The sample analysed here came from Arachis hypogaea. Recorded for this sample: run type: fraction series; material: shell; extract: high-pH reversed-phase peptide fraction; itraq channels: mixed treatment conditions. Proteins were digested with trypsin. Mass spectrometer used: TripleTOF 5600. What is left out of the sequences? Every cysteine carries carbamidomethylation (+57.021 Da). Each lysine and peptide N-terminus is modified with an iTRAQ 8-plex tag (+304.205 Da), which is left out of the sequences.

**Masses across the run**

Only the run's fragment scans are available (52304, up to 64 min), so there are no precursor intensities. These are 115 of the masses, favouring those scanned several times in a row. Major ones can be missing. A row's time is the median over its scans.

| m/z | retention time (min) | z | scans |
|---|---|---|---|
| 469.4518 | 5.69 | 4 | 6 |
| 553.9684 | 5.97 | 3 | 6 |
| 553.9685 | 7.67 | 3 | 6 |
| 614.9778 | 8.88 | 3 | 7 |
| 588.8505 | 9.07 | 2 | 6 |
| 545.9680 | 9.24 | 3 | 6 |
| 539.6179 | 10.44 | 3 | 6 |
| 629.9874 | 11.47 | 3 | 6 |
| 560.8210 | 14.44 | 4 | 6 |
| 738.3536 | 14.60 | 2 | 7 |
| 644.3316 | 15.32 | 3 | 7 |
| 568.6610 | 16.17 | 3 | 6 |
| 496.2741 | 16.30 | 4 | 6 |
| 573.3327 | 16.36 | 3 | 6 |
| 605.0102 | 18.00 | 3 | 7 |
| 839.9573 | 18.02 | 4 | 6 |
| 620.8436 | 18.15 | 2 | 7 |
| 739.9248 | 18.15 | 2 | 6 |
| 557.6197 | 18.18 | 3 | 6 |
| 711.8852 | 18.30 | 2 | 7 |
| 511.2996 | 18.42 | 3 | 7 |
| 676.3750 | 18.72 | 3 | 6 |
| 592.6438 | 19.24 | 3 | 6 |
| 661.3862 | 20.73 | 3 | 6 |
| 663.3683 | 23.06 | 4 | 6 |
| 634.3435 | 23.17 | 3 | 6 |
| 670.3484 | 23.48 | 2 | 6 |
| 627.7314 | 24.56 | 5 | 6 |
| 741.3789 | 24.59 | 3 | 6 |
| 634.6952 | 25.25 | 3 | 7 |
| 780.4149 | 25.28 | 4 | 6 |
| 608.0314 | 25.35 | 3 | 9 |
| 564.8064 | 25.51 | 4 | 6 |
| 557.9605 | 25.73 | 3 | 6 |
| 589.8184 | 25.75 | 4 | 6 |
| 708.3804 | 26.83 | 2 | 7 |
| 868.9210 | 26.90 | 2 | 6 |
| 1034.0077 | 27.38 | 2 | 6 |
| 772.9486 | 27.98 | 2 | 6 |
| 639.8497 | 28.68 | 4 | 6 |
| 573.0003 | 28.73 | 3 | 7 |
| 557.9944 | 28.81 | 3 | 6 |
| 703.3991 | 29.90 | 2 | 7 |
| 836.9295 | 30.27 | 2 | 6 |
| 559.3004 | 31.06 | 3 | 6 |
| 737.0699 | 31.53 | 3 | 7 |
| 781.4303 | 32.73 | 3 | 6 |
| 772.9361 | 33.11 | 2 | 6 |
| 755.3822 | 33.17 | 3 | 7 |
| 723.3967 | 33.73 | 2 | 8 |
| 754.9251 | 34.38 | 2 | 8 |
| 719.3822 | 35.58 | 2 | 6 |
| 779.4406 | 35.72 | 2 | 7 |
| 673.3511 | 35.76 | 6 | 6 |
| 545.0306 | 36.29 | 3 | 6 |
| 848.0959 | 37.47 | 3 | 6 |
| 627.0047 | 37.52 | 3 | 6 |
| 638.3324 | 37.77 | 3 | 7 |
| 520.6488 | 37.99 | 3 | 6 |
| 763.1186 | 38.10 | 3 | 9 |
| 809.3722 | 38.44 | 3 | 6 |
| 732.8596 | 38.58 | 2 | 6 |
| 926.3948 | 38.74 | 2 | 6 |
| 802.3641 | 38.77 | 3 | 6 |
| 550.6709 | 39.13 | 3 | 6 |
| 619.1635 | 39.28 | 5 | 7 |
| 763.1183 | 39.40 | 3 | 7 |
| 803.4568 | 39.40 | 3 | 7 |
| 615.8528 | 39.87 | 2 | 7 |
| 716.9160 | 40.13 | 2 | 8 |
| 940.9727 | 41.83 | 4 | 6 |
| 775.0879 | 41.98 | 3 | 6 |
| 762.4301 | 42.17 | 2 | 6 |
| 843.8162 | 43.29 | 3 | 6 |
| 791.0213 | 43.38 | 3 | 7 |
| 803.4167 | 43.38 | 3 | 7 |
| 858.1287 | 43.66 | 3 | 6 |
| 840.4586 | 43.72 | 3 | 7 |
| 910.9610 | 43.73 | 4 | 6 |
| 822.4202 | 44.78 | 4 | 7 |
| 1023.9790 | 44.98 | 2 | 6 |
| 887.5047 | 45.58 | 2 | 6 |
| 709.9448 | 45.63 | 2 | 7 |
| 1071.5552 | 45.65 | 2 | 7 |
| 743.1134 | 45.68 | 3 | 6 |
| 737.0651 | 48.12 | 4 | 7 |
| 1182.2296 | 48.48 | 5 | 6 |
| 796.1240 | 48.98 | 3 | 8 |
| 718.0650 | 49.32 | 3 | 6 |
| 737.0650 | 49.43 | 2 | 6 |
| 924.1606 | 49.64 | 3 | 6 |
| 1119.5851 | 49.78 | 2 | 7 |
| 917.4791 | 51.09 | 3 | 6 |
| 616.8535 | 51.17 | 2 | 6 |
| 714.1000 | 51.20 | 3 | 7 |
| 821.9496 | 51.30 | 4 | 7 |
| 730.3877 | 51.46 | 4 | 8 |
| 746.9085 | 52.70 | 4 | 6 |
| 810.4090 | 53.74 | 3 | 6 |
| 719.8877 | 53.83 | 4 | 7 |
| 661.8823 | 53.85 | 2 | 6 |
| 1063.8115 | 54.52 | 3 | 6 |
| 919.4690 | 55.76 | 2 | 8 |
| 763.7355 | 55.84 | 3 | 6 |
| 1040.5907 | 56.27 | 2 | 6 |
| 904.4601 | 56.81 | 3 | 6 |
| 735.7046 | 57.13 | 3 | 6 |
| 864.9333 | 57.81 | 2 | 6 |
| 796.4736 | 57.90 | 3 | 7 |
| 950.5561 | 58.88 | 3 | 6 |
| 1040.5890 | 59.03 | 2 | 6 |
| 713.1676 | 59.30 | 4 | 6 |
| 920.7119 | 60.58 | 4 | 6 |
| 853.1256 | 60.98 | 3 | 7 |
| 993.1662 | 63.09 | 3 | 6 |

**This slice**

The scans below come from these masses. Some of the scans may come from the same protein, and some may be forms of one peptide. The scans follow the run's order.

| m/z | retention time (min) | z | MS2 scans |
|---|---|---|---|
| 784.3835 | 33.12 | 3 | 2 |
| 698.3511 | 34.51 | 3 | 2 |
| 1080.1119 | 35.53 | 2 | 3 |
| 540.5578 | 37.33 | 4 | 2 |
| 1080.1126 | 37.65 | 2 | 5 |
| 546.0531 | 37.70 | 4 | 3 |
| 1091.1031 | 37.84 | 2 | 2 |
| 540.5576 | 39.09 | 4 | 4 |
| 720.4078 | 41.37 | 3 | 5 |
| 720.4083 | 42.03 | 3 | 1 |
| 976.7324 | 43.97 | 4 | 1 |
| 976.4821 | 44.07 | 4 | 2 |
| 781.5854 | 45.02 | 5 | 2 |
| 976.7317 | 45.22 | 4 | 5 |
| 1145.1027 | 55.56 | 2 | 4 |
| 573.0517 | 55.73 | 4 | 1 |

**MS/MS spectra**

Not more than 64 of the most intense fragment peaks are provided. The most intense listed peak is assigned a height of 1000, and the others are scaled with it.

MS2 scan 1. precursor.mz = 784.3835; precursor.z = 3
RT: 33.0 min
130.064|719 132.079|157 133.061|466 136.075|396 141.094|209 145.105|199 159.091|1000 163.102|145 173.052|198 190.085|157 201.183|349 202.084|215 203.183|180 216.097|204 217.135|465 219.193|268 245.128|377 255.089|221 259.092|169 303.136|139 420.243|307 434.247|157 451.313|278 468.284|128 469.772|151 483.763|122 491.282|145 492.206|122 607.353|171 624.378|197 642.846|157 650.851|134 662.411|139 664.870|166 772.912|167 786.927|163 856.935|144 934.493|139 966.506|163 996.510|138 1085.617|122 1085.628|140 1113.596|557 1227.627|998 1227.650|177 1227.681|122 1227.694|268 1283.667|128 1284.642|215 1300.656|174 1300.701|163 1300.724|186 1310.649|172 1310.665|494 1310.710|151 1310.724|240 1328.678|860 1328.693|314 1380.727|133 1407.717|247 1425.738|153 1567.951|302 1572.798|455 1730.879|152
Possible identities: {"YRPSSAFNTPFWTTNSGN": "99%"}
Source protein: Catalase (Ahy_A08g037744, A0A445BRP0)
Ion assignments:
| m/z | ion |
|---|---|
| 159.091 | imm W |
| 1113.596 | b7 |
| 1310.665 | b9-H2O |
| 133.061 | y1 |
| 1572.798 | b11 |
| 136.075 | imm Y |
| 1328.693 | b9 |
| 1407.717 | b10-H2O |
| 624.378 | b2 |
| 1227.650 | b8 |
| 607.353 | b2-NH3 |
| 1300.701 | a9 |
| 190.085 | y2 |
| 1425.738 | b10 |
| 468.284 | b1 |
| 483.763 | b6²⁺ |
| 492.206 | y5 |

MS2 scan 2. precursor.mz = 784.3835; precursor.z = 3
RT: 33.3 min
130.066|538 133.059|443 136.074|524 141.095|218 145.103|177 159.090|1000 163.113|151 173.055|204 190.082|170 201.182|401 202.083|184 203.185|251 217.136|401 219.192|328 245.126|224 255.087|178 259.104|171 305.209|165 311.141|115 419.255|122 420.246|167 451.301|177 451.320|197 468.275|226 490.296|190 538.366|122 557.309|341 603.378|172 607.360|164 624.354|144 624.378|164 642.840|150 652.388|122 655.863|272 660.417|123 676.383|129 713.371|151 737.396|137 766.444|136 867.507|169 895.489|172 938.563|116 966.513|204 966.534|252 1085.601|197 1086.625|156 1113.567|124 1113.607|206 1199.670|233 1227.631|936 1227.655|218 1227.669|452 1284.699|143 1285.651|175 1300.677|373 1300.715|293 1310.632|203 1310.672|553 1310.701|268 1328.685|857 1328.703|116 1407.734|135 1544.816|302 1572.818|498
Same precursor as scan 1 and at about the same time. The peaks in common include scan 1's b1, b2, b7, b8, b9, b11, y1 and y2.
Possible identities: {"YRPSSAFNTPFWTTNSGN": "99%"}
Source protein: Catalase (Ahy_A08g037744, A0A445BRP0)
Ion assignments:
| m/z | ion |
|---|---|
| 159.090 | imm W |
| 1227.631 | b8 |
| 1328.685 | b9 |
| 1310.672 | b9-H2O |
| 136.074 | imm Y |
| 1572.818 | b11 |
| 133.059 | y1 |
| 557.309 | b7²⁺ |
| 1544.816 | a11 |
| 966.534 | b6 |
| 468.275 | b1 |
| 245.126 | internal-PF |
| 1113.607 | b7 |
| 173.055 | y2-NH3 |
| 1085.601 | a7 |
| 202.083 | internal-NS |
| 895.489 | b5 |
| 259.104 | y3-H2O |
| 190.082 | y2 |
| 624.378 | b2 |
| 607.360 | b2-NH3 |
| 713.371 | b10²⁺ |
| 1407.734 | b10-H2O |

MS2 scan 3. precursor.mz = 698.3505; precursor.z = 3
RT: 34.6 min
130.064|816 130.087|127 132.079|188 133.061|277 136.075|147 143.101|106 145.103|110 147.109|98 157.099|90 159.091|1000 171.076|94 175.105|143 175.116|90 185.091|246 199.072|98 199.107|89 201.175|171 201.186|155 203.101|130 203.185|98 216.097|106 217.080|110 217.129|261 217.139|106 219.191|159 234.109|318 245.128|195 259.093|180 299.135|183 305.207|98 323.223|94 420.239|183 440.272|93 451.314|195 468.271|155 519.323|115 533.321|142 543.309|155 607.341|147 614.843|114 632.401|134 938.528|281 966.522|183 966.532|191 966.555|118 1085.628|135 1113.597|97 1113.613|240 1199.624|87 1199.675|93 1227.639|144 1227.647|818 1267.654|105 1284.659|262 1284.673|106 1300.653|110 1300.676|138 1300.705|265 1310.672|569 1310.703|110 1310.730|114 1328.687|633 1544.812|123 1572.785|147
Relative to scan 1, this peptide measures about 258.10 Da lighter. Shared peaks include scan 1's b7, b8, b9 and y1. Moved by the same mass: that scan's y5 to 234.109 (y2 here).
Possible identities: {"YRPSSAFNTPFWTTN": "99%"}
Source protein: Catalase (Ahy_A08g037744, A0A445BRP0)
Ion assignments:
| m/z | ion |
|---|---|
| 159.091 | imm W |
| 1328.687 | b9 |
| 1310.672 | b9-H2O |
| 234.109 | y2 |
| 938.528 | a6 |
| 133.061 | y1 |
| 966.532 | b6 |
| 468.271 | b1 |
| 136.075 | imm Y |
| 607.341 | b2-NH3 |
| 1227.639 | b8 |
| 217.080 | y2-NH3 |
| 216.097 | y2-H2O |
| 1113.597 | b7 |

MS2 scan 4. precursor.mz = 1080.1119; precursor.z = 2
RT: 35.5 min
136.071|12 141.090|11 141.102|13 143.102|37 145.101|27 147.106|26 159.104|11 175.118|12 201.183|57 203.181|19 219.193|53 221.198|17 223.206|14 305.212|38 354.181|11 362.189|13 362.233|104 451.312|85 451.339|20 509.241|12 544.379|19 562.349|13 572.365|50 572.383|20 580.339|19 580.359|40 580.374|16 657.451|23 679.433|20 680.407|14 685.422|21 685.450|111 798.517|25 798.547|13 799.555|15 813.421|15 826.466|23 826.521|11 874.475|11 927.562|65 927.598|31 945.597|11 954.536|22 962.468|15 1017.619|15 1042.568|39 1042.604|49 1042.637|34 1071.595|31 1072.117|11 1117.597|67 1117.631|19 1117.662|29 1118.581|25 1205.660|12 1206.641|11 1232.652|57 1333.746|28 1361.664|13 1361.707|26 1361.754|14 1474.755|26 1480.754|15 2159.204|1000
Possible identities: {"GPILLEDYQFVEK": "99%"}
Source protein: Catalase (Ahy_A08g037744, A0A445BRP0)
Ion assignments:
| m/z | ion |
|---|---|
| 2159.204 | p |
| 685.450 | b4 |
| 362.233 | b1 |
| 451.312 | y1 |
| 1232.652 | y7 |
| 572.365 | b3 |
| 1042.604 | b7 |
| 580.359 | y2 |
| 305.212 | cleaved tag |
| 927.598 | b6 |
| 1071.595 | p-NH3²⁺ |
| 1333.746 | b9 |
| 1474.755 | y9 |
| 1361.707 | y8 |
| 679.433 | y3 |
| 1117.631 | y6 |
| 544.379 | a3 |
| 798.547 | b5 |
| 562.349 | y2-H2O |
| 1205.660 | b8 |

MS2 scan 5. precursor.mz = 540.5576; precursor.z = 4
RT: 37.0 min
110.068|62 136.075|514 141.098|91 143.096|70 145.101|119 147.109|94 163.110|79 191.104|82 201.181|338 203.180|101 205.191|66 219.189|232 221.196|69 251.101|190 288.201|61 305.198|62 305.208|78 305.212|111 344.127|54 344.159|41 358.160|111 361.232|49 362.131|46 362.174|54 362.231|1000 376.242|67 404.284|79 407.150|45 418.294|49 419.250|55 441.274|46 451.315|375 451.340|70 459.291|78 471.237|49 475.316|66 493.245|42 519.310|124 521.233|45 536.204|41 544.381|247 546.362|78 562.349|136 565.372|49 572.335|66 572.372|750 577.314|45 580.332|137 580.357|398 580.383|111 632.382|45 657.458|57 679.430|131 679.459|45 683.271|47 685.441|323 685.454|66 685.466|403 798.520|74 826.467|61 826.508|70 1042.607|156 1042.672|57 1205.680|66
Same neutral mass as scan 4, in a different charge state, but 2 min later. The peaks in common include that scan's b1, b3, b4, b7, b8, y1, y2 and y3.
Possible identities: {"GPILLEDYQFVEK": "99%"}
Source protein: Catalase (Ahy_A08g037744, A0A445BRP0)
Ion assignments:
| m/z | ion |
|---|---|
| 362.231 | b1 |
| 572.372 | b3 |
| 136.075 | imm Y |
| 580.357 | y2 |
| 451.315 | y1 |
| 544.381 | a3 |
| 1042.607 | b7 |
| 562.349 | y2-H2O |
| 679.430 | y3 |
| 305.212 | cleaved tag |
| 358.160 | internal-LED |
| 459.291 | b2 |
| 826.508 | y4 |
| 1205.680 | b8 |
| 685.454 | b4 |
| 657.458 | a4 |
| 441.274 | b2-H2O |

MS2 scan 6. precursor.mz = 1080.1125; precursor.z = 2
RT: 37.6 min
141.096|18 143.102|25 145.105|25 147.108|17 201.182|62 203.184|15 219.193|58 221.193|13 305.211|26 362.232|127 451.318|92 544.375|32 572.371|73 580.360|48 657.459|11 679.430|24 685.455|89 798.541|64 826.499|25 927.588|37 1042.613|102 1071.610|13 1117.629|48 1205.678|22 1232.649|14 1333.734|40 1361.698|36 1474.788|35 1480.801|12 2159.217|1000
Same precursor as scan 4, but 2 min later. Shared peaks include scan 4's b8, b9, y1, y2, y3, y6, y7 and y8.
Possible identities: {"GPILLEDYQFVEK": "99%"}
Source protein: Catalase (Ahy_A08g037744, A0A445BRP0)
Ion assignments:
| m/z | ion |
|---|---|
| 2159.217 | p |
| 362.232 | b1 |
| 1042.613 | b7 |
| 451.318 | y1 |
| 685.455 | b4 |
| 572.371 | b3 |
| 798.541 | b5 |
| 580.360 | y2 |
| 1117.629 | y6 |
| 1333.734 | b9 |
| 927.588 | b6 |
| 1361.698 | y8 |
| 1474.788 | y9 |
| 544.375 | a3 |
| 305.211 | cleaved tag |
| 826.499 | y4 |
| 679.430 | y3 |
| 1205.678 | b8 |
| 1232.649 | y7 |
| 1071.610 | p-NH3²⁺ |
| 1480.801 | b10 |
| 657.459 | a4 |

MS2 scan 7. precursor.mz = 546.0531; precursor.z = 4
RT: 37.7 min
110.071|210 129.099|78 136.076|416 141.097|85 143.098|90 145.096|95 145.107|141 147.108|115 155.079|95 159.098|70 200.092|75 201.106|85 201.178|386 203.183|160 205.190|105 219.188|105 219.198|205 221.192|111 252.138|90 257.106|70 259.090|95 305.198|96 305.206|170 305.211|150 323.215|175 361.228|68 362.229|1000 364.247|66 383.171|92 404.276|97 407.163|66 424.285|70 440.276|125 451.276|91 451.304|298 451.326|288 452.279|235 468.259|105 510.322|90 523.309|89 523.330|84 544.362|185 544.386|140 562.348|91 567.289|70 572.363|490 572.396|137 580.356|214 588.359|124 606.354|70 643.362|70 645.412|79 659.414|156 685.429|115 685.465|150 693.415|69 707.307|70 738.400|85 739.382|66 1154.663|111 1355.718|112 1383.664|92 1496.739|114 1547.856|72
Compared with scan 6, this peptide measures about 21.97 Da heavier. Recurring here: scan 6's b1, b3, b4, y1 and y2. Shifted by that mass: that scan's b9 to 1355.718, y8 to 1383.664, y9 to 1496.739.
Possible identities: {"GPILLEDYQFVEK with a sodium ion in place of a proton (+21.982 Da) (unlocalised)": "90%"}
Source protein: Catalase (Ahy_A08g037744, A0A445BRP0)
Ion assignments:
| m/z | ion |
|---|---|
| 362.229 | b1 |
| 572.363 | b3 |
| 136.076 | imm Y |
| 451.326 | y1 |
| 580.356 | y2 |
| 305.211 | cleaved tag |
| 685.465 | b4 |
| 544.386 | a3 |
| 1496.739 | y9 |
| 1355.718 | b9 |
| 1383.664 | y8 |
| 562.348 | y2-H2O |

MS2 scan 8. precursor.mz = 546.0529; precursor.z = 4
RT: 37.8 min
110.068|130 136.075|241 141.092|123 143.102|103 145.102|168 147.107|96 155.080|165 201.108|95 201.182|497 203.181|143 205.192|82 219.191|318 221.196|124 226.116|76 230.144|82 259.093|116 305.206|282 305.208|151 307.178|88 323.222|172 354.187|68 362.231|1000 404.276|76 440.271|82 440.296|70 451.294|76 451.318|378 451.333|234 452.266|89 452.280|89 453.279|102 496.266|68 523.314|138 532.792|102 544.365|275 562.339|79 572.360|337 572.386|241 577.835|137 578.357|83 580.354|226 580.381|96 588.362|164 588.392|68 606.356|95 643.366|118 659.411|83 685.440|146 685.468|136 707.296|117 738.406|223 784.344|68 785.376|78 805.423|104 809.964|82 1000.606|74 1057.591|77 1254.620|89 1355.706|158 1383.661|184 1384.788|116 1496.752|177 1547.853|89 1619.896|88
Same precursor as scan 7 and at about the same time. A modification may sit on another residue here, which would move the fragments between the two sites. Shared peaks include that scan's b1, b3, b4, b9, y1, y2, y8 and y9.
Possible identities: {"GPILLEDYQFVEK and a sodium ion in place of a proton (+21.982 Da), position not fixed by the fragments": "90%"}
Source protein: Catalase (Ahy_A08g037744, A0A445BRP0)
Ion assignments:
| m/z | ion |
|---|---|
| 362.231 | b1 |
| 451.318 | y1 |
| 572.360 | b3 |
| 544.365 | a3 |
| 136.075 | imm Y |
| 580.354 | y2 |
| 1383.661 | y8 |
| 1496.752 | y9 |
| 1355.706 | b9 |
| 685.468 | b4 |
| 805.423 | y10²⁺ |
| 1254.620 | y7 |
| 562.339 | y2-H2O |

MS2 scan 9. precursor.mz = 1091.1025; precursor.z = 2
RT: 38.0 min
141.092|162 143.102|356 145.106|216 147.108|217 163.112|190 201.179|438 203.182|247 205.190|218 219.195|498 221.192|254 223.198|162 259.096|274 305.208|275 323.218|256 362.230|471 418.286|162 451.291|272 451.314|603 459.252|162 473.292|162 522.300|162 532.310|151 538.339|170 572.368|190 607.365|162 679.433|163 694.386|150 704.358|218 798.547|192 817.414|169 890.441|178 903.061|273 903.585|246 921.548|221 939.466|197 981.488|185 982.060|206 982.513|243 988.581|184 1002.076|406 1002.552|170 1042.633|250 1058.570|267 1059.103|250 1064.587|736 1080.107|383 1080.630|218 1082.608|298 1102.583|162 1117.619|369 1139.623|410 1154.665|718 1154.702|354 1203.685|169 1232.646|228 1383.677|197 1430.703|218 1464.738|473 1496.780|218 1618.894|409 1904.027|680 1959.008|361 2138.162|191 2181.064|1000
Same neutral mass as scan 7, at another charge and at about the same time. Recurring here: that scan's b1, b3, y1 and y8.
Possible identities: {"GPILLEDYQFVEK, carrying a sodium ion in place of a proton (+21.982 Da) at an undetermined site": "90%"}
Source protein: Catalase (Ahy_A08g037744, A0A445BRP0)
Ion assignments:
| m/z | ion |
|---|---|
| 1064.587 | b7 |
| 451.314 | y1 |
| 362.230 | b1 |
| 1117.619 | y6 |
| 1082.608 | p-NH3²⁺ |
| 1232.646 | y7 |
| 1496.780 | y9 |
| 1383.677 | y8 |
| 798.547 | b5 |
| 572.368 | b3 |
| 679.433 | y3 |

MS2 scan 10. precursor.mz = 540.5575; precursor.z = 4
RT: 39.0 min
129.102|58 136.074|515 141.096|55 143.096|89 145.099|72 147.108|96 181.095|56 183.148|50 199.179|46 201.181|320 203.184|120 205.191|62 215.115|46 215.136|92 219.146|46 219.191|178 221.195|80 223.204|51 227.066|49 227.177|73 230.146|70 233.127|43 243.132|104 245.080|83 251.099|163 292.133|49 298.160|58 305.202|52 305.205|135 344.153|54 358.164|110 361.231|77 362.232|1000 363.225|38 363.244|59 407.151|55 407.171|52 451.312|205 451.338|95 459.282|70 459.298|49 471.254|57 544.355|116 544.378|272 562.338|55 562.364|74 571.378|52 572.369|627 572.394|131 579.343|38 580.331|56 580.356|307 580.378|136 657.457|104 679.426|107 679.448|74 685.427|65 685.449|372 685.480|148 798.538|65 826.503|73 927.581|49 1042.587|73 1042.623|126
Same precursor as scan 5, but 2 min later. The peaks in common include scan 5's b2, b3, b4, b7, y1, y2, y3 and y4.
Possible identities: {"GPILLEDYQFVEK": "99%"}
Source protein: Catalase (Ahy_A08g037744, A0A445BRP0)
Ion assignments:
| m/z | ion |
|---|---|
| 362.232 | b1 |
| 572.369 | b3 |
| 136.074 | imm Y |
| 685.449 | b4 |
| 580.356 | y2 |
| 544.378 | a3 |
| 451.312 | y1 |
| 1042.623 | b7 |
| 679.426 | y3 |
| 243.132 | internal-LE |
| 657.457 | a4 |
| 215.136 | internal-LE-CO |
| 826.503 | y4 |
| 459.282 | b2 |
| 798.538 | b5 |
| 407.151 | internal-DYQ |
| 562.338 | y2-H2O |
| 927.581 | b6 |

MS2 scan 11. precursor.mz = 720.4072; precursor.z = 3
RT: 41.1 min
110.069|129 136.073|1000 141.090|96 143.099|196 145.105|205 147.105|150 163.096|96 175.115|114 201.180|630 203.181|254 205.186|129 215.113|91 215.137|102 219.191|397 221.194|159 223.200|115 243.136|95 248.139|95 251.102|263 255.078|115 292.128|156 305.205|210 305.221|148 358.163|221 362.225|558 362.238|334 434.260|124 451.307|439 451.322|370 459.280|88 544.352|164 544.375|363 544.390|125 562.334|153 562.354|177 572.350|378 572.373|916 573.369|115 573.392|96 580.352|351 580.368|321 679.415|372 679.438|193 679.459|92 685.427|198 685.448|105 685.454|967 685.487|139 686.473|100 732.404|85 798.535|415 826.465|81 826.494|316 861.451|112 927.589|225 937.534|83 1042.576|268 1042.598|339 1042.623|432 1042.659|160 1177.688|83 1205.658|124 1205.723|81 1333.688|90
The same neutral mass as scan 10, in a different charge state, but 2 min later. Recurring here: that scan's b3, b4, b5, b6, y1, y2, y3 and y4.
Possible identities: {"GPILLEDYQFVEK": "99%"}
Source protein: Catalase (Ahy_A08g037744, A0A445BRP0)
Ion assignments:
| m/z | ion |
|---|---|
| 136.073 | imm Y |
| 685.454 | b4 |
| 572.373 | b3 |
| 798.535 | b5 |
| 451.322 | y1 |
| 544.375 | a3 |
| 1042.598 | b7 |
| 362.238 | b1 |
| 580.368 | y2 |
| 826.494 | y4 |
| 927.589 | b6 |
| 358.163 | internal-LED |
| 679.438 | y3 |
| 562.354 | y2-H2O |
| 292.128 | internal-YQ |
| 1205.658 | b8 |
| 243.136 | internal-LE |
| 459.280 | b2 |
| 937.534 | y5-NH3 |

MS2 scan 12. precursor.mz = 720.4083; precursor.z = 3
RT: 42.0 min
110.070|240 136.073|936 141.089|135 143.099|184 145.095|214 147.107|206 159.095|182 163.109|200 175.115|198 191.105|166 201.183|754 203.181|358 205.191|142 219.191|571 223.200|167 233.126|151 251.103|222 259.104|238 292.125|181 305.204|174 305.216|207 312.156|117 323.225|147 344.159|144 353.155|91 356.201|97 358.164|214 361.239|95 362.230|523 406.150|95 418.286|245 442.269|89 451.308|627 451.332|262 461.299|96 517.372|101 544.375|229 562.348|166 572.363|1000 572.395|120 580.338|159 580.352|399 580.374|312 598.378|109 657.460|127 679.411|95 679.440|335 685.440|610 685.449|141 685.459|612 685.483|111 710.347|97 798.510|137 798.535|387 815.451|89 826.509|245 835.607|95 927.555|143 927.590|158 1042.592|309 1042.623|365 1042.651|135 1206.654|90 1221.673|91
The same neutral mass as scan 5, in a different charge state, but 5 min later. Recurring here: that scan's b1, b3, b4, b7, y2, y3 and y4.
Possible identities: {"GPILLEDYQFVEK": "99%"}
Source protein: Catalase (Ahy_A08g037744, A0A445BRP0)
Ion assignments:
| m/z | ion |
|---|---|
| 572.363 | b3 |
| 136.073 | imm Y |
| 685.459 | b4 |
| 362.230 | b1 |
| 580.352 | y2 |
| 798.535 | b5 |
| 1042.623 | b7 |
| 679.440 | y3 |
| 826.509 | y4 |
| 544.375 | a3 |
| 358.164 | internal-LED |
| 305.216 | cleaved tag |
| 562.348 | y2-H2O |
| 927.590 | b6 |
| 657.460 | a4 |

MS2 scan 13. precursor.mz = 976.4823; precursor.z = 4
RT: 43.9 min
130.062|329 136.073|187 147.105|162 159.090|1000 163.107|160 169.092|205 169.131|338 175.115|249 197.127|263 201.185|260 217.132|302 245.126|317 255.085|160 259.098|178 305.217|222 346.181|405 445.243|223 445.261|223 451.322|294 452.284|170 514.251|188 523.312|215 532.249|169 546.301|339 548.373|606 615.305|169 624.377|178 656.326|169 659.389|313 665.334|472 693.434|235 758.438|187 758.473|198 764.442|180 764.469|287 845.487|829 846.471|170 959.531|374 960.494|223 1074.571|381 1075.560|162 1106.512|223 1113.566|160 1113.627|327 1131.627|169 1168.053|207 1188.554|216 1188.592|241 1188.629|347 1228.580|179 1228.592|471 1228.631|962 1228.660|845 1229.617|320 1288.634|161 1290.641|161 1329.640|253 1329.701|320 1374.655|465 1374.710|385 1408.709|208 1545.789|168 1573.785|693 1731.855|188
Possible identities: {"YRPSSAFN(deam)TPFWTTNSGNPVWNNNSVLTVGNR": "45%", "YRPSSAFNTPFWTTNSGNPVWNN(deam)NSVLTVGNR": "35%", "YRPSSAFNTPFWTTNSGNPVWNNN(deam)SVLTVGNR": "5%", "anything else": "15%"}
Source protein: Catalase (Ahy_A08g037744, A0A445BRP0)
Ion assignments (best match):
| m/z | ion |
|---|---|
| 159.090 | imm W |
| 1228.631 | b8 |
| 845.487 | y8 |
| 1573.785 | b11 |
| 665.334 | b9²⁺ |
| 346.181 | y3 |
| 959.531 | y9 |
| 546.301 | y5 |
| 1329.701 | b9 |
| 659.389 | y6 |
| 1329.640 | y24-NH3²⁺ |
| 693.434 | a3 |
| 445.243 | y4 |
| 1408.709 | b10-H2O |
| 136.073 | imm Y |
| 758.438 | y7 |
| 624.377 | b2 |
| 656.326 | b9-H2O²⁺ |

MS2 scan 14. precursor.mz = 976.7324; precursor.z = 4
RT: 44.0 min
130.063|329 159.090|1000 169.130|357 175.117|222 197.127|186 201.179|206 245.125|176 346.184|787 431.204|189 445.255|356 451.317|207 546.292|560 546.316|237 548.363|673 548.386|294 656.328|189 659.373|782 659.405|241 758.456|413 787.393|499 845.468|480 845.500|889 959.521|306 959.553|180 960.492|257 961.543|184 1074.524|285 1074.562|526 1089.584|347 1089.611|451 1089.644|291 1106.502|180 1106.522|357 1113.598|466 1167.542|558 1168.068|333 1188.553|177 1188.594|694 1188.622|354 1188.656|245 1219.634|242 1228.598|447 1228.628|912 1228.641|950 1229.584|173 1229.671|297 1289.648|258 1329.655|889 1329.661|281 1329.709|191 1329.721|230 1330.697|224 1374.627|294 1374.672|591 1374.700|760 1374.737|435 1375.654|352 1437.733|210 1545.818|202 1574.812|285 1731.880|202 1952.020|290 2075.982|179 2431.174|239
Possible identities: {"YRPSSAFN(deam)TPFWTTNSGNPVWNN(deam)NSVLTVGNR": "65%", "YRPSSAFN(deam)TPFWTTNSGNPVWNNN(deam)SVLTVGNR": "25%", "YRPSSAFN(deam)TPFWTTNSGNPVWN(deam)NNSVLTVGNR": "5%"}
Source protein: Catalase (Ahy_A08g037744, A0A445BRP0)
Ion assignments (best match):
| m/z | ion |
|---|---|
| 159.090 | imm W |
| 1228.628 | b8 |
| 1329.655 | y24-H2O²⁺ |
| 346.184 | y3 |
| 659.373 | y6 |
| 1188.594 | y11 |
| 1374.672 | y12 |
| 546.292 | y5 |
| 1167.542 | b18²⁺ |
| 1074.562 | y10 |
| 787.393 | b11²⁺ |
| 845.468 | y8 |
| 1113.598 | b7 |
| 758.456 | y7 |
| 445.255 | y4 |
| 959.521 | y9 |
| 1329.661 | b9 |
| 2431.174 | b19 |
| 175.117 | y1 |
| 431.204 | internal-PFW |
| 656.328 | b9-H2O²⁺ |
| 197.127 | internal-PV |
| 2075.982 | b15 |

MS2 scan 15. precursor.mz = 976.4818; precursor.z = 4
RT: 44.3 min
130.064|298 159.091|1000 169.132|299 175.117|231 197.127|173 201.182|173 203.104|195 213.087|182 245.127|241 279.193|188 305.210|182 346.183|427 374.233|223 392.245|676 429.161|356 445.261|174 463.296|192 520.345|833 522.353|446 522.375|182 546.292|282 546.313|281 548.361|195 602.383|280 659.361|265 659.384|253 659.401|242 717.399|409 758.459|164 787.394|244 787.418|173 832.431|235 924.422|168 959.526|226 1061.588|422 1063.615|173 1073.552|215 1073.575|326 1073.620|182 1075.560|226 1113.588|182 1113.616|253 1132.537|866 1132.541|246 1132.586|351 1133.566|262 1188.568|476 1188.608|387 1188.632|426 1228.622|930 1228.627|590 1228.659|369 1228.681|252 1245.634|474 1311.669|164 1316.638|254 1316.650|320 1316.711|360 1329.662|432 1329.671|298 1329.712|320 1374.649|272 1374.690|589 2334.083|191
Possible identities: {"YRPSSAFN(deam)TPFWTTNSGNPVWNNNSVLTVGNR": "85%", "anything else": "15%"}
Source protein: Catalase (Ahy_A08g037744, A0A445BRP0)
Ion assignments:
| m/z | ion |
|---|---|
| 159.091 | imm W |
| 1228.627 | b8 |
| 1329.662 | y24-NH3²⁺ |
| 346.183 | y3 |
| 1073.575 | y10 |
| 1329.671 | b9 |
| 546.292 | y5 |
| 659.384 | y6 |
| 787.394 | b11²⁺ |
| 175.117 | y1 |
| 959.526 | y9 |
| 2334.083 | b18 |
| 305.210 | cleaved tag |
| 1113.588 | b7 |
| 758.459 | y7 |
| 1311.669 | b9-H2O |

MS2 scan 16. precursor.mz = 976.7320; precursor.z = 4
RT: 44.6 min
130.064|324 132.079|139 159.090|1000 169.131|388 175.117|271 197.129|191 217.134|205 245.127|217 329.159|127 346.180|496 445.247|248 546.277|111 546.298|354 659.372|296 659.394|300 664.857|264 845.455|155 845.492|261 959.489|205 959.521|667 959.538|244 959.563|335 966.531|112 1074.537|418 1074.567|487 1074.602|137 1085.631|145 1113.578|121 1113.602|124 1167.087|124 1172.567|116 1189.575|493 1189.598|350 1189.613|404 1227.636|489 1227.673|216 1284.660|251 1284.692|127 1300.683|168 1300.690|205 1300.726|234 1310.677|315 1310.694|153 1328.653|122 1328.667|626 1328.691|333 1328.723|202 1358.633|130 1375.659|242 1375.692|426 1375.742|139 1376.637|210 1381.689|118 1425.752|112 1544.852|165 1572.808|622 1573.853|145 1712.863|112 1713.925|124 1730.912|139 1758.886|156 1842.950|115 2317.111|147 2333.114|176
Compared with scan 15, this peptide measures about 1.00 Da heavier. Shared peaks include that scan's b7, y1, y3, y5, y6 and y9. Shifted by that mass: scan 15's y10 to 1074.567.
Possible identities: {"YRPSSAFNTPFWTTNSGNPVWN(deam)N(deam)NSVLTVGNR": "90%", "YRPSSAFNTPFWTTNSGNPVWN(deam)NN(deam)SVLTVGNR": "5%"}
Source protein: Catalase (Ahy_A08g037744, A0A445BRP0)
Ion assignments (best match):
| m/z | ion |
|---|---|
| 159.090 | imm W |
| 959.521 | y9 |
| 1572.808 | b11 |
| 346.180 | y3 |
| 1189.575 | y11 |
| 1227.636 | b8 |
| 1074.567 | y10 |
| 546.298 | y5 |
| 1328.691 | b9 |
| 1310.677 | b9-H2O |
| 659.394 | y6 |
| 175.117 | y1 |
| 664.857 | b9²⁺ |
| 845.492 | y8 |
| 445.247 | y4 |
| 1375.659 | y12 |
| 245.127 | internal-PF |
| 1300.690 | a9 |
| 217.134 | internal-PF-CO |
| 197.129 | internal-PV |
| 2333.114 | b18 |
| 1758.886 | b12 |
| 1358.633 | y12-NH3 |
| 329.159 | y3-NH3 |
| 1113.602 | b7 |
| 1167.087 | b18²⁺ |
| 1172.567 | y11-NH3 |
| 966.531 | b6 |
| 1425.752 | b10 |

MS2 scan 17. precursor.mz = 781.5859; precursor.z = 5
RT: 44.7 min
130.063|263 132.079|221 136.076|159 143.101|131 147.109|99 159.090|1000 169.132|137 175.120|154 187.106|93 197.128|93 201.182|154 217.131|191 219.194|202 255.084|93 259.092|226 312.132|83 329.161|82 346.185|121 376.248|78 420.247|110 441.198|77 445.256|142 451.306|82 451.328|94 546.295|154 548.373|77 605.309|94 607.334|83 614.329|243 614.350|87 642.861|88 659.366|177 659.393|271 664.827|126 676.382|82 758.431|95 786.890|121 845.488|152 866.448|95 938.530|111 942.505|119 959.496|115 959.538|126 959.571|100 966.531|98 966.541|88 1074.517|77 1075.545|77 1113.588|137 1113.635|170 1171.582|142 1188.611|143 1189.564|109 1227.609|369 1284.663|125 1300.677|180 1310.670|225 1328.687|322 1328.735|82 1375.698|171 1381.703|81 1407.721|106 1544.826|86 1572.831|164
Possible identities: {"YRPSSAFNTPFWTTNSGNPVWNN(deam)NSVLTVGNR at M+1": "50%", "YRPSSAFNTPFWTTN(deam)SGNPVWNN(deam)NSVLTVGNR": "15%", "YRPSSAFNTPFWTTNSGN(deam)PVWNN(deam)NSVLTVGNR": "10%", "YRPSSAFNTPFWTTNSGNPVWN(deam)NNSVLTVGNR at M+1": "5%", "anything else": "20%"}
Source protein: Catalase (Ahy_A08g037744, A0A445BRP0), if the peptide is right
Ion assignments (best match):
| m/z | ion |
|---|---|
| 159.090 | imm W |
| 1328.687 | b9 |
| 659.393 | y6 |
| 614.329 | b8²⁺ |
| 1310.670 | b9-H2O |
| 1572.831 | b11 |
| 136.076 | imm Y |
| 175.120 | y1 |
| 546.295 | y5 |
| 845.488 | y8 |
| 1188.611 | y11 |
| 1171.582 | y11-NH3 |
| 445.256 | y4 |
| 1113.588 | b7 |
| 959.538 | y9 |
| 346.185 | y3 |
| 942.505 | y9-NH3 |
| 1407.721 | b10-H2O |
| 966.531 | b6 |
| 605.309 | b8-H2O²⁺ |
| 197.128 | internal-PV |
| 1544.826 | a11 |
| 329.161 | y3-NH3 |

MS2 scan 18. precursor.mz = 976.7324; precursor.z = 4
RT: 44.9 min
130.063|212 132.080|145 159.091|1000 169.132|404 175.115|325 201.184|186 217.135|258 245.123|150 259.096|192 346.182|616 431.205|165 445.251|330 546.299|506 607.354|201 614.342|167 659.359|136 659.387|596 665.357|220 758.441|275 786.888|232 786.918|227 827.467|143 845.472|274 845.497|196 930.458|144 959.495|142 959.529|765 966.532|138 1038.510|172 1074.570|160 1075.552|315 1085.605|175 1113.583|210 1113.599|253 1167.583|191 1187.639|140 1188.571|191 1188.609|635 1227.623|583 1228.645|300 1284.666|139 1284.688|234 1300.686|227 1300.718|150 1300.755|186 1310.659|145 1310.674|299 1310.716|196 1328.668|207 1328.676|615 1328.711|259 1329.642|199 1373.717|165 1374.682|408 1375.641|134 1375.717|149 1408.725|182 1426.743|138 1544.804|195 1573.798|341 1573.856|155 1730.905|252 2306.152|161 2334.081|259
The same precursor as scan 16 and at about the same time. A modification may sit on another residue here, which would move the fragments between the two sites. Shared peaks include scan 16's b8, b9, y3, y4, y5, y6, y9 and y10.
Possible identities: {"YRPSSAFNTPFWTTN(deam)SGNPVWNN(deam)NSVLTVGNR": "55%", "YRPSSAFNTPFWTTNSGNPVWNN(deam)NSVLTVGNR at M+1": "30%", "anything else": "15%"}
Source protein: Catalase (Ahy_A08g037744, A0A445BRP0)
Ion assignments (best match):
| m/z | ion |
|---|---|
| 159.091 | imm W |
| 959.529 | y9 |
| 1188.609 | y11 |
| 346.182 | y3 |
| 1328.676 | b9 |
| 659.387 | y6 |
| 1227.623 | b8 |
| 546.299 | y5 |
| 1374.682 | y12 |
| 445.251 | y4 |
| 1310.674 | b9-H2O |
| 758.441 | y7 |
| 845.472 | y8 |
| 2334.081 | b18 |
| 1113.599 | b7 |
| 1300.686 | a9 |
| 786.918 | b11²⁺ |
| 607.354 | b2-NH3 |
| 1408.725 | b10-NH3 |
| 1085.605 | a7 |
| 1038.510 | b15²⁺ |
| 431.205 | internal-PFW |
| 1074.570 | y10 |
| 930.458 | b13²⁺ |
| 827.467 | y8-H2O |
| 966.532 | b6 |

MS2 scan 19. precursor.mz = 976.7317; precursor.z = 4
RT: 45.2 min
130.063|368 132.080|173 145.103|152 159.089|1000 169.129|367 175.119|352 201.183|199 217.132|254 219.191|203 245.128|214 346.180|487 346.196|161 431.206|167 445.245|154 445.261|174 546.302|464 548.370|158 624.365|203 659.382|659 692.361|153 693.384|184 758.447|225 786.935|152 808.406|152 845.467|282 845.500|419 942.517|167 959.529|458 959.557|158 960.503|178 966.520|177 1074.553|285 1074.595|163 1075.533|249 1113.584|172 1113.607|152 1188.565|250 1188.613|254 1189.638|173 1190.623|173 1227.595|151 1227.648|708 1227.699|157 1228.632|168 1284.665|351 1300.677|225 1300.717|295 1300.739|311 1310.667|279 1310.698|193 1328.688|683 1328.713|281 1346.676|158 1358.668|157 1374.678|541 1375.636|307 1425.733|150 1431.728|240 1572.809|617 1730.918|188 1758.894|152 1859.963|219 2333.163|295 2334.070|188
Possible identities: {"YRPSSAFNTPFWTTNSGNPVWNN(deam)NSVLTVGNR at M+1": "50%", "YRPSSAFNTPFWTTN(deam)SGNPVWNN(deam)NSVLTVGNR": "15%", "YRPSSAFNTPFWTTNSGN(deam)PVWNN(deam)NSVLTVGNR": "15%", "anything else": "20%"}
Source protein: Catalase (Ahy_A08g037744, A0A445BRP0)
Ion assignments (best match):
| m/z | ion |
|---|---|
| 159.089 | imm W |
| 1227.648 | b8 |
| 1328.688 | b9 |
| 659.382 | y6 |
| 1572.809 | b11 |
| 1374.678 | y12 |
| 346.180 | y3 |
| 546.302 | y5 |
| 959.529 | y9 |
| 845.500 | y8 |
| 175.119 | y1 |
| 2333.163 | b18 |
| 1074.553 | y10 |
| 1310.667 | b9-H2O |
| 1188.613 | y11 |
| 217.132 | internal-PF-CO |
| 758.447 | y7 |
| 1859.963 | b13 |
| 245.128 | internal-PF |
| 624.365 | b2 |
| 966.520 | b6 |
| 431.206 | internal-PFW |
| 942.517 | y9-NH3 |
| 445.245 | y4 |
| 1113.607 | b7 |
| 1758.894 | b12 |
| 1425.733 | b10 |

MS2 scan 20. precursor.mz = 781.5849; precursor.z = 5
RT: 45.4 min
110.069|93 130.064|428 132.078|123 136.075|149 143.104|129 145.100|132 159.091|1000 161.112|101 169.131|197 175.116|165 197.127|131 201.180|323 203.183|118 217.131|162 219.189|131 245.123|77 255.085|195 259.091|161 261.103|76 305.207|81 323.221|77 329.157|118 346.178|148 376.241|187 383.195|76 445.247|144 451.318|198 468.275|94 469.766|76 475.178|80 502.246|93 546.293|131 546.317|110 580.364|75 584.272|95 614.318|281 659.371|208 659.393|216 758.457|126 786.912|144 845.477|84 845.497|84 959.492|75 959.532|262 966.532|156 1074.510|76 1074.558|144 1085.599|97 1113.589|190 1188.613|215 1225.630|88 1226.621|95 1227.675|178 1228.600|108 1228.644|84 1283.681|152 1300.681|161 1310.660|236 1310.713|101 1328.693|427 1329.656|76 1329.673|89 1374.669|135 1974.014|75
Possible identities: {"YRPSSAFNTPFWTTNSGNPVWNN(deam)NSVLTVGNR at M+1": "40%", "YRPSSAFNTPFWTTN(deam)SGNPVWNN(deam)NSVLTVGNR": "20%", "YRPSSAFNTPFWTTNSGN(deam)PVWNN(deam)NSVLTVGNR": "15%", "anything else": "25%"}
Source protein: Catalase (Ahy_A08g037744, A0A445BRP0), if the peptide is right
Ion assignments (best match):
| m/z | ion |
|---|---|
| 159.091 | imm W |
| 1328.693 | b9 |
| 614.318 | b8²⁺ |
| 959.532 | y9 |
| 1310.660 | b9-H2O |
| 659.393 | y6 |
| 1188.613 | y11 |
| 169.131 | internal-PV-CO |
| 1113.589 | b7 |
| 175.116 | y1 |
| 966.532 | b6 |
| 136.075 | imm Y |
| 346.178 | y3 |
| 445.247 | y4 |
| 1074.558 | y10 |
| 786.912 | b11²⁺ |
| 1374.669 | y12 |
| 197.127 | internal-PV |
| 546.293 | y5 |
| 758.457 | y7 |
| 329.157 | y3-NH3 |
| 1085.599 | a7 |
| 468.275 | b1 |
| 845.477 | y8 |
| 1329.656 | y24-H2O²⁺ |

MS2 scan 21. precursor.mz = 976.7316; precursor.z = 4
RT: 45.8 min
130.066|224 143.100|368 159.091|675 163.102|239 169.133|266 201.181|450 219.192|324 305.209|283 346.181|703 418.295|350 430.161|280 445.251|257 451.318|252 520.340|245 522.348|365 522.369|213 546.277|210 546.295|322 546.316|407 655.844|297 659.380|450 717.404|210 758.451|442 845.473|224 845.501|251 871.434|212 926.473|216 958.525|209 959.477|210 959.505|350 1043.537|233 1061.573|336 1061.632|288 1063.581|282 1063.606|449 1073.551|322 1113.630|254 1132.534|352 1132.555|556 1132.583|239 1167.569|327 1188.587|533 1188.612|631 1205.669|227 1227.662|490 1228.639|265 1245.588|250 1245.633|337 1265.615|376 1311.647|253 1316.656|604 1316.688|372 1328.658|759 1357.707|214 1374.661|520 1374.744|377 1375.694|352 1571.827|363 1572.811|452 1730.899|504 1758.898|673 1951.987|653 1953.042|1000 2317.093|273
Possible identities: {"YRPSSAFNTPFWTTN(deam)SGNPVWN(deam)NNSVLTVGNR": "25%", "YRPSSAFNTPFWTTNSGN(deam)PVWN(deam)NNSVLTVGNR": "15%", "YRPSSAFN(deam)TPFWTTNSGNPVWN(deam)NNSVLTVGNR": "10%", "YRPSSAFNTPFWTTN(deam)SGNPVWNNN(deam)SVLTVGNR": "5%", "anything else": "45%"}
Source protein: Catalase (Ahy_A08g037744, A0A445BRP0), if the peptide is right
Ion assignments (best match):
| m/z | ion |
|---|---|
| 346.181 | y3 |
| 159.091 | imm W |
| 1758.898 | b12 |
| 1188.587 | y11 |
| 1374.661 | y12 |
| 1730.899 | a12 |
| 1227.662 | b8 |
| 1572.811 | b11 |
| 659.380 | y6 |
| 758.451 | y7 |
| 1265.615 | b20²⁺ |
| 1167.569 | b18²⁺ |
| 546.295 | y5 |
| 1073.551 | y10 |
| 655.844 | b9-H2O²⁺ |
| 305.209 | cleaved tag |
| 2317.093 | b18-NH3 |
| 445.251 | y4 |
| 1311.647 | b9-NH3 |
| 845.473 | y8 |
| 871.434 | y16²⁺ |

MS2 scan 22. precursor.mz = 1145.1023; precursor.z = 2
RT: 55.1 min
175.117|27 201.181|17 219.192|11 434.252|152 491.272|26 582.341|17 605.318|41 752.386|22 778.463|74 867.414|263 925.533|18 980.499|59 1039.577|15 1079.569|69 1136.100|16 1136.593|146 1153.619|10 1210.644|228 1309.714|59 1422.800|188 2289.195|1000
Possible identities: {"EGNFDLVGNNFPVFFIR": "99%"}
Source protein: Catalase (Ahy_A08g037744, A0A445BRP0)
Ion assignments:
| m/z | ion |
|---|---|
| 2289.195 | p |
| 867.414 | b5 |
| 1210.644 | y10 |
| 1422.800 | y12 |
| 434.252 | b1 |
| 1136.593 | b8 |
| 778.463 | y6 |
| 1079.569 | b7 |
| 1309.714 | y11 |
| 980.499 | b6 |
| 605.318 | b3 |
| 175.117 | y1 |
| 491.272 | b2 |
| 752.386 | b4 |
| 925.533 | y7 |
| 582.341 | y4 |
| 1136.100 | p-H2O²⁺ |
| 1039.577 | y8 |
| 1153.619 | y9 |

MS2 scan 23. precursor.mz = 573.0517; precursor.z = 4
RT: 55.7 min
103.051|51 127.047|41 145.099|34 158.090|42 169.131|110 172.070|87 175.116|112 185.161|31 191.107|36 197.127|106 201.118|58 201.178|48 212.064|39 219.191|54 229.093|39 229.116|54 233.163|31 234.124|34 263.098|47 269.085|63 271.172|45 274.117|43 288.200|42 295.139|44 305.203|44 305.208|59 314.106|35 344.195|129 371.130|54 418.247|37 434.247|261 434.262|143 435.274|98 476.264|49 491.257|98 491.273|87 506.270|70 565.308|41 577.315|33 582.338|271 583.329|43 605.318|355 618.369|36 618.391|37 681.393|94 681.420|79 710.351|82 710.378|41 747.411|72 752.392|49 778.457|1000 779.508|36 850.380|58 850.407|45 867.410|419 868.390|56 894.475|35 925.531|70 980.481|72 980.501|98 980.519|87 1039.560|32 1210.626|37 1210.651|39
Same neutral mass as scan 22, at another charge. Recurring here: scan 22's b5, b6, y1, y4, y6, y7, y8 and y10.
Possible identities: {"EGNFDLVGNNFPVFFIR": "99%"}
Source protein: Catalase (Ahy_A08g037744, A0A445BRP0)
Ion assignments:
| m/z | ion |
|---|---|
| 778.457 | y6 |
| 867.410 | b5 |
| 605.318 | b3 |
| 582.338 | y4 |
| 434.262 | b1 |
| 344.195 | internal-FPV |
| 175.116 | y1 |
| 169.131 | internal-PV-CO |
| 197.127 | internal-PV |
| 980.501 | b6 |
| 435.274 | y3 |
| 491.273 | b2 |
| 172.070 | internal-GN |
| 681.420 | y5 |
| 925.531 | y7 |
| 850.380 | b5-NH3 |
| 229.116 | internal-DL |
| 752.392 | b4 |
| 271.172 | y2-NH3 |
| 288.200 | y2 |
| 158.090 | y1-NH3 |
| 565.308 | y4-NH3 |
| 229.093 | internal-NN |
| 418.247 | y3-NH3 |
| 1210.626 | y10 |
| 577.315 | y9²⁺ |
| 1039.560 | y8 |

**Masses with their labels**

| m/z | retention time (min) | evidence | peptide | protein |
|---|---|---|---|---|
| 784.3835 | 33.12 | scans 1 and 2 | YRPSSAFNTPFWTTNSGN | Catalase (A0A445BRP0) |
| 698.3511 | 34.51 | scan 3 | YRPSSAFNTPFWTTN | Catalase (A0A445BRP0) |
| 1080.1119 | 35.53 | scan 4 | GPILLEDYQFVEK | Catalase (A0A445BRP0) |
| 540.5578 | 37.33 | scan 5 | GPILLEDYQFVEK | Catalase (A0A445BRP0) |
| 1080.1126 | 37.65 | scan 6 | GPILLEDYQFVEK | Catalase (A0A445BRP0) |
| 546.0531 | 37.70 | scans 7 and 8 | GPILLEDYQFVEK + a sodium ion in place of a proton (+21.982 Da) (site open) | Catalase (A0A445BRP0) |
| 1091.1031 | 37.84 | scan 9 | GPILLEDYQFVEK and a sodium ion in place of a proton (+21.982 Da), position not fixed by the fragments | Catalase (A0A445BRP0) |
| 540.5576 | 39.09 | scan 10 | GPILLEDYQFVEK | Catalase (A0A445BRP0) |
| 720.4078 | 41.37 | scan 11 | GPILLEDYQFVEK | Catalase (A0A445BRP0) |
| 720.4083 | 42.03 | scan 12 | GPILLEDYQFVEK | Catalase (A0A445BRP0) |
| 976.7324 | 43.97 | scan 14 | YRPSSAFN(deam)TPFWTTNSGNPVWNN(deam)NSVLTVGNR (site uncertain) | Catalase (A0A445BRP0) |
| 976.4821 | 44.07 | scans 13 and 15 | YRPSSAFN(deam)TPFWTTNSGNPVWNNNSVLTVGNR | Catalase (A0A445BRP0) |
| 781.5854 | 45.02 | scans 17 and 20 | YRPSSAFNTPFWTTNSGNPVWNN(deam)NSVLTVGNR at M+1 (only a guess) | Catalase (A0A445BRP0), if the peptide is right |
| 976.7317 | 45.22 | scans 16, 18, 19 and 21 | YRPSSAFNTPFWTTNSGNPVWN(deam)N(deam)NSVLTVGNR (site uncertain) | Catalase (A0A445BRP0) |
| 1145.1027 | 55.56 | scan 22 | EGNFDLVGNNFPVFFIR | Catalase (A0A445BRP0) |
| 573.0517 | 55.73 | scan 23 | EGNFDLVGNNFPVFFIR | Catalase (A0A445BRP0) |

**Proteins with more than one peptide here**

- Scans 1, 2, 3, 4, 5, 6, 7, 8, 9, 10, 11, 12, 13, 14, 15, 16, 18, 19, 22 and 23: 5 peptides of Catalase (Ahy_A08g037744, A0A445BRP0). These scans cover residues 6-50 and 130-146 of its 491 residues. Scans 17, 20 and 21 may belong here too.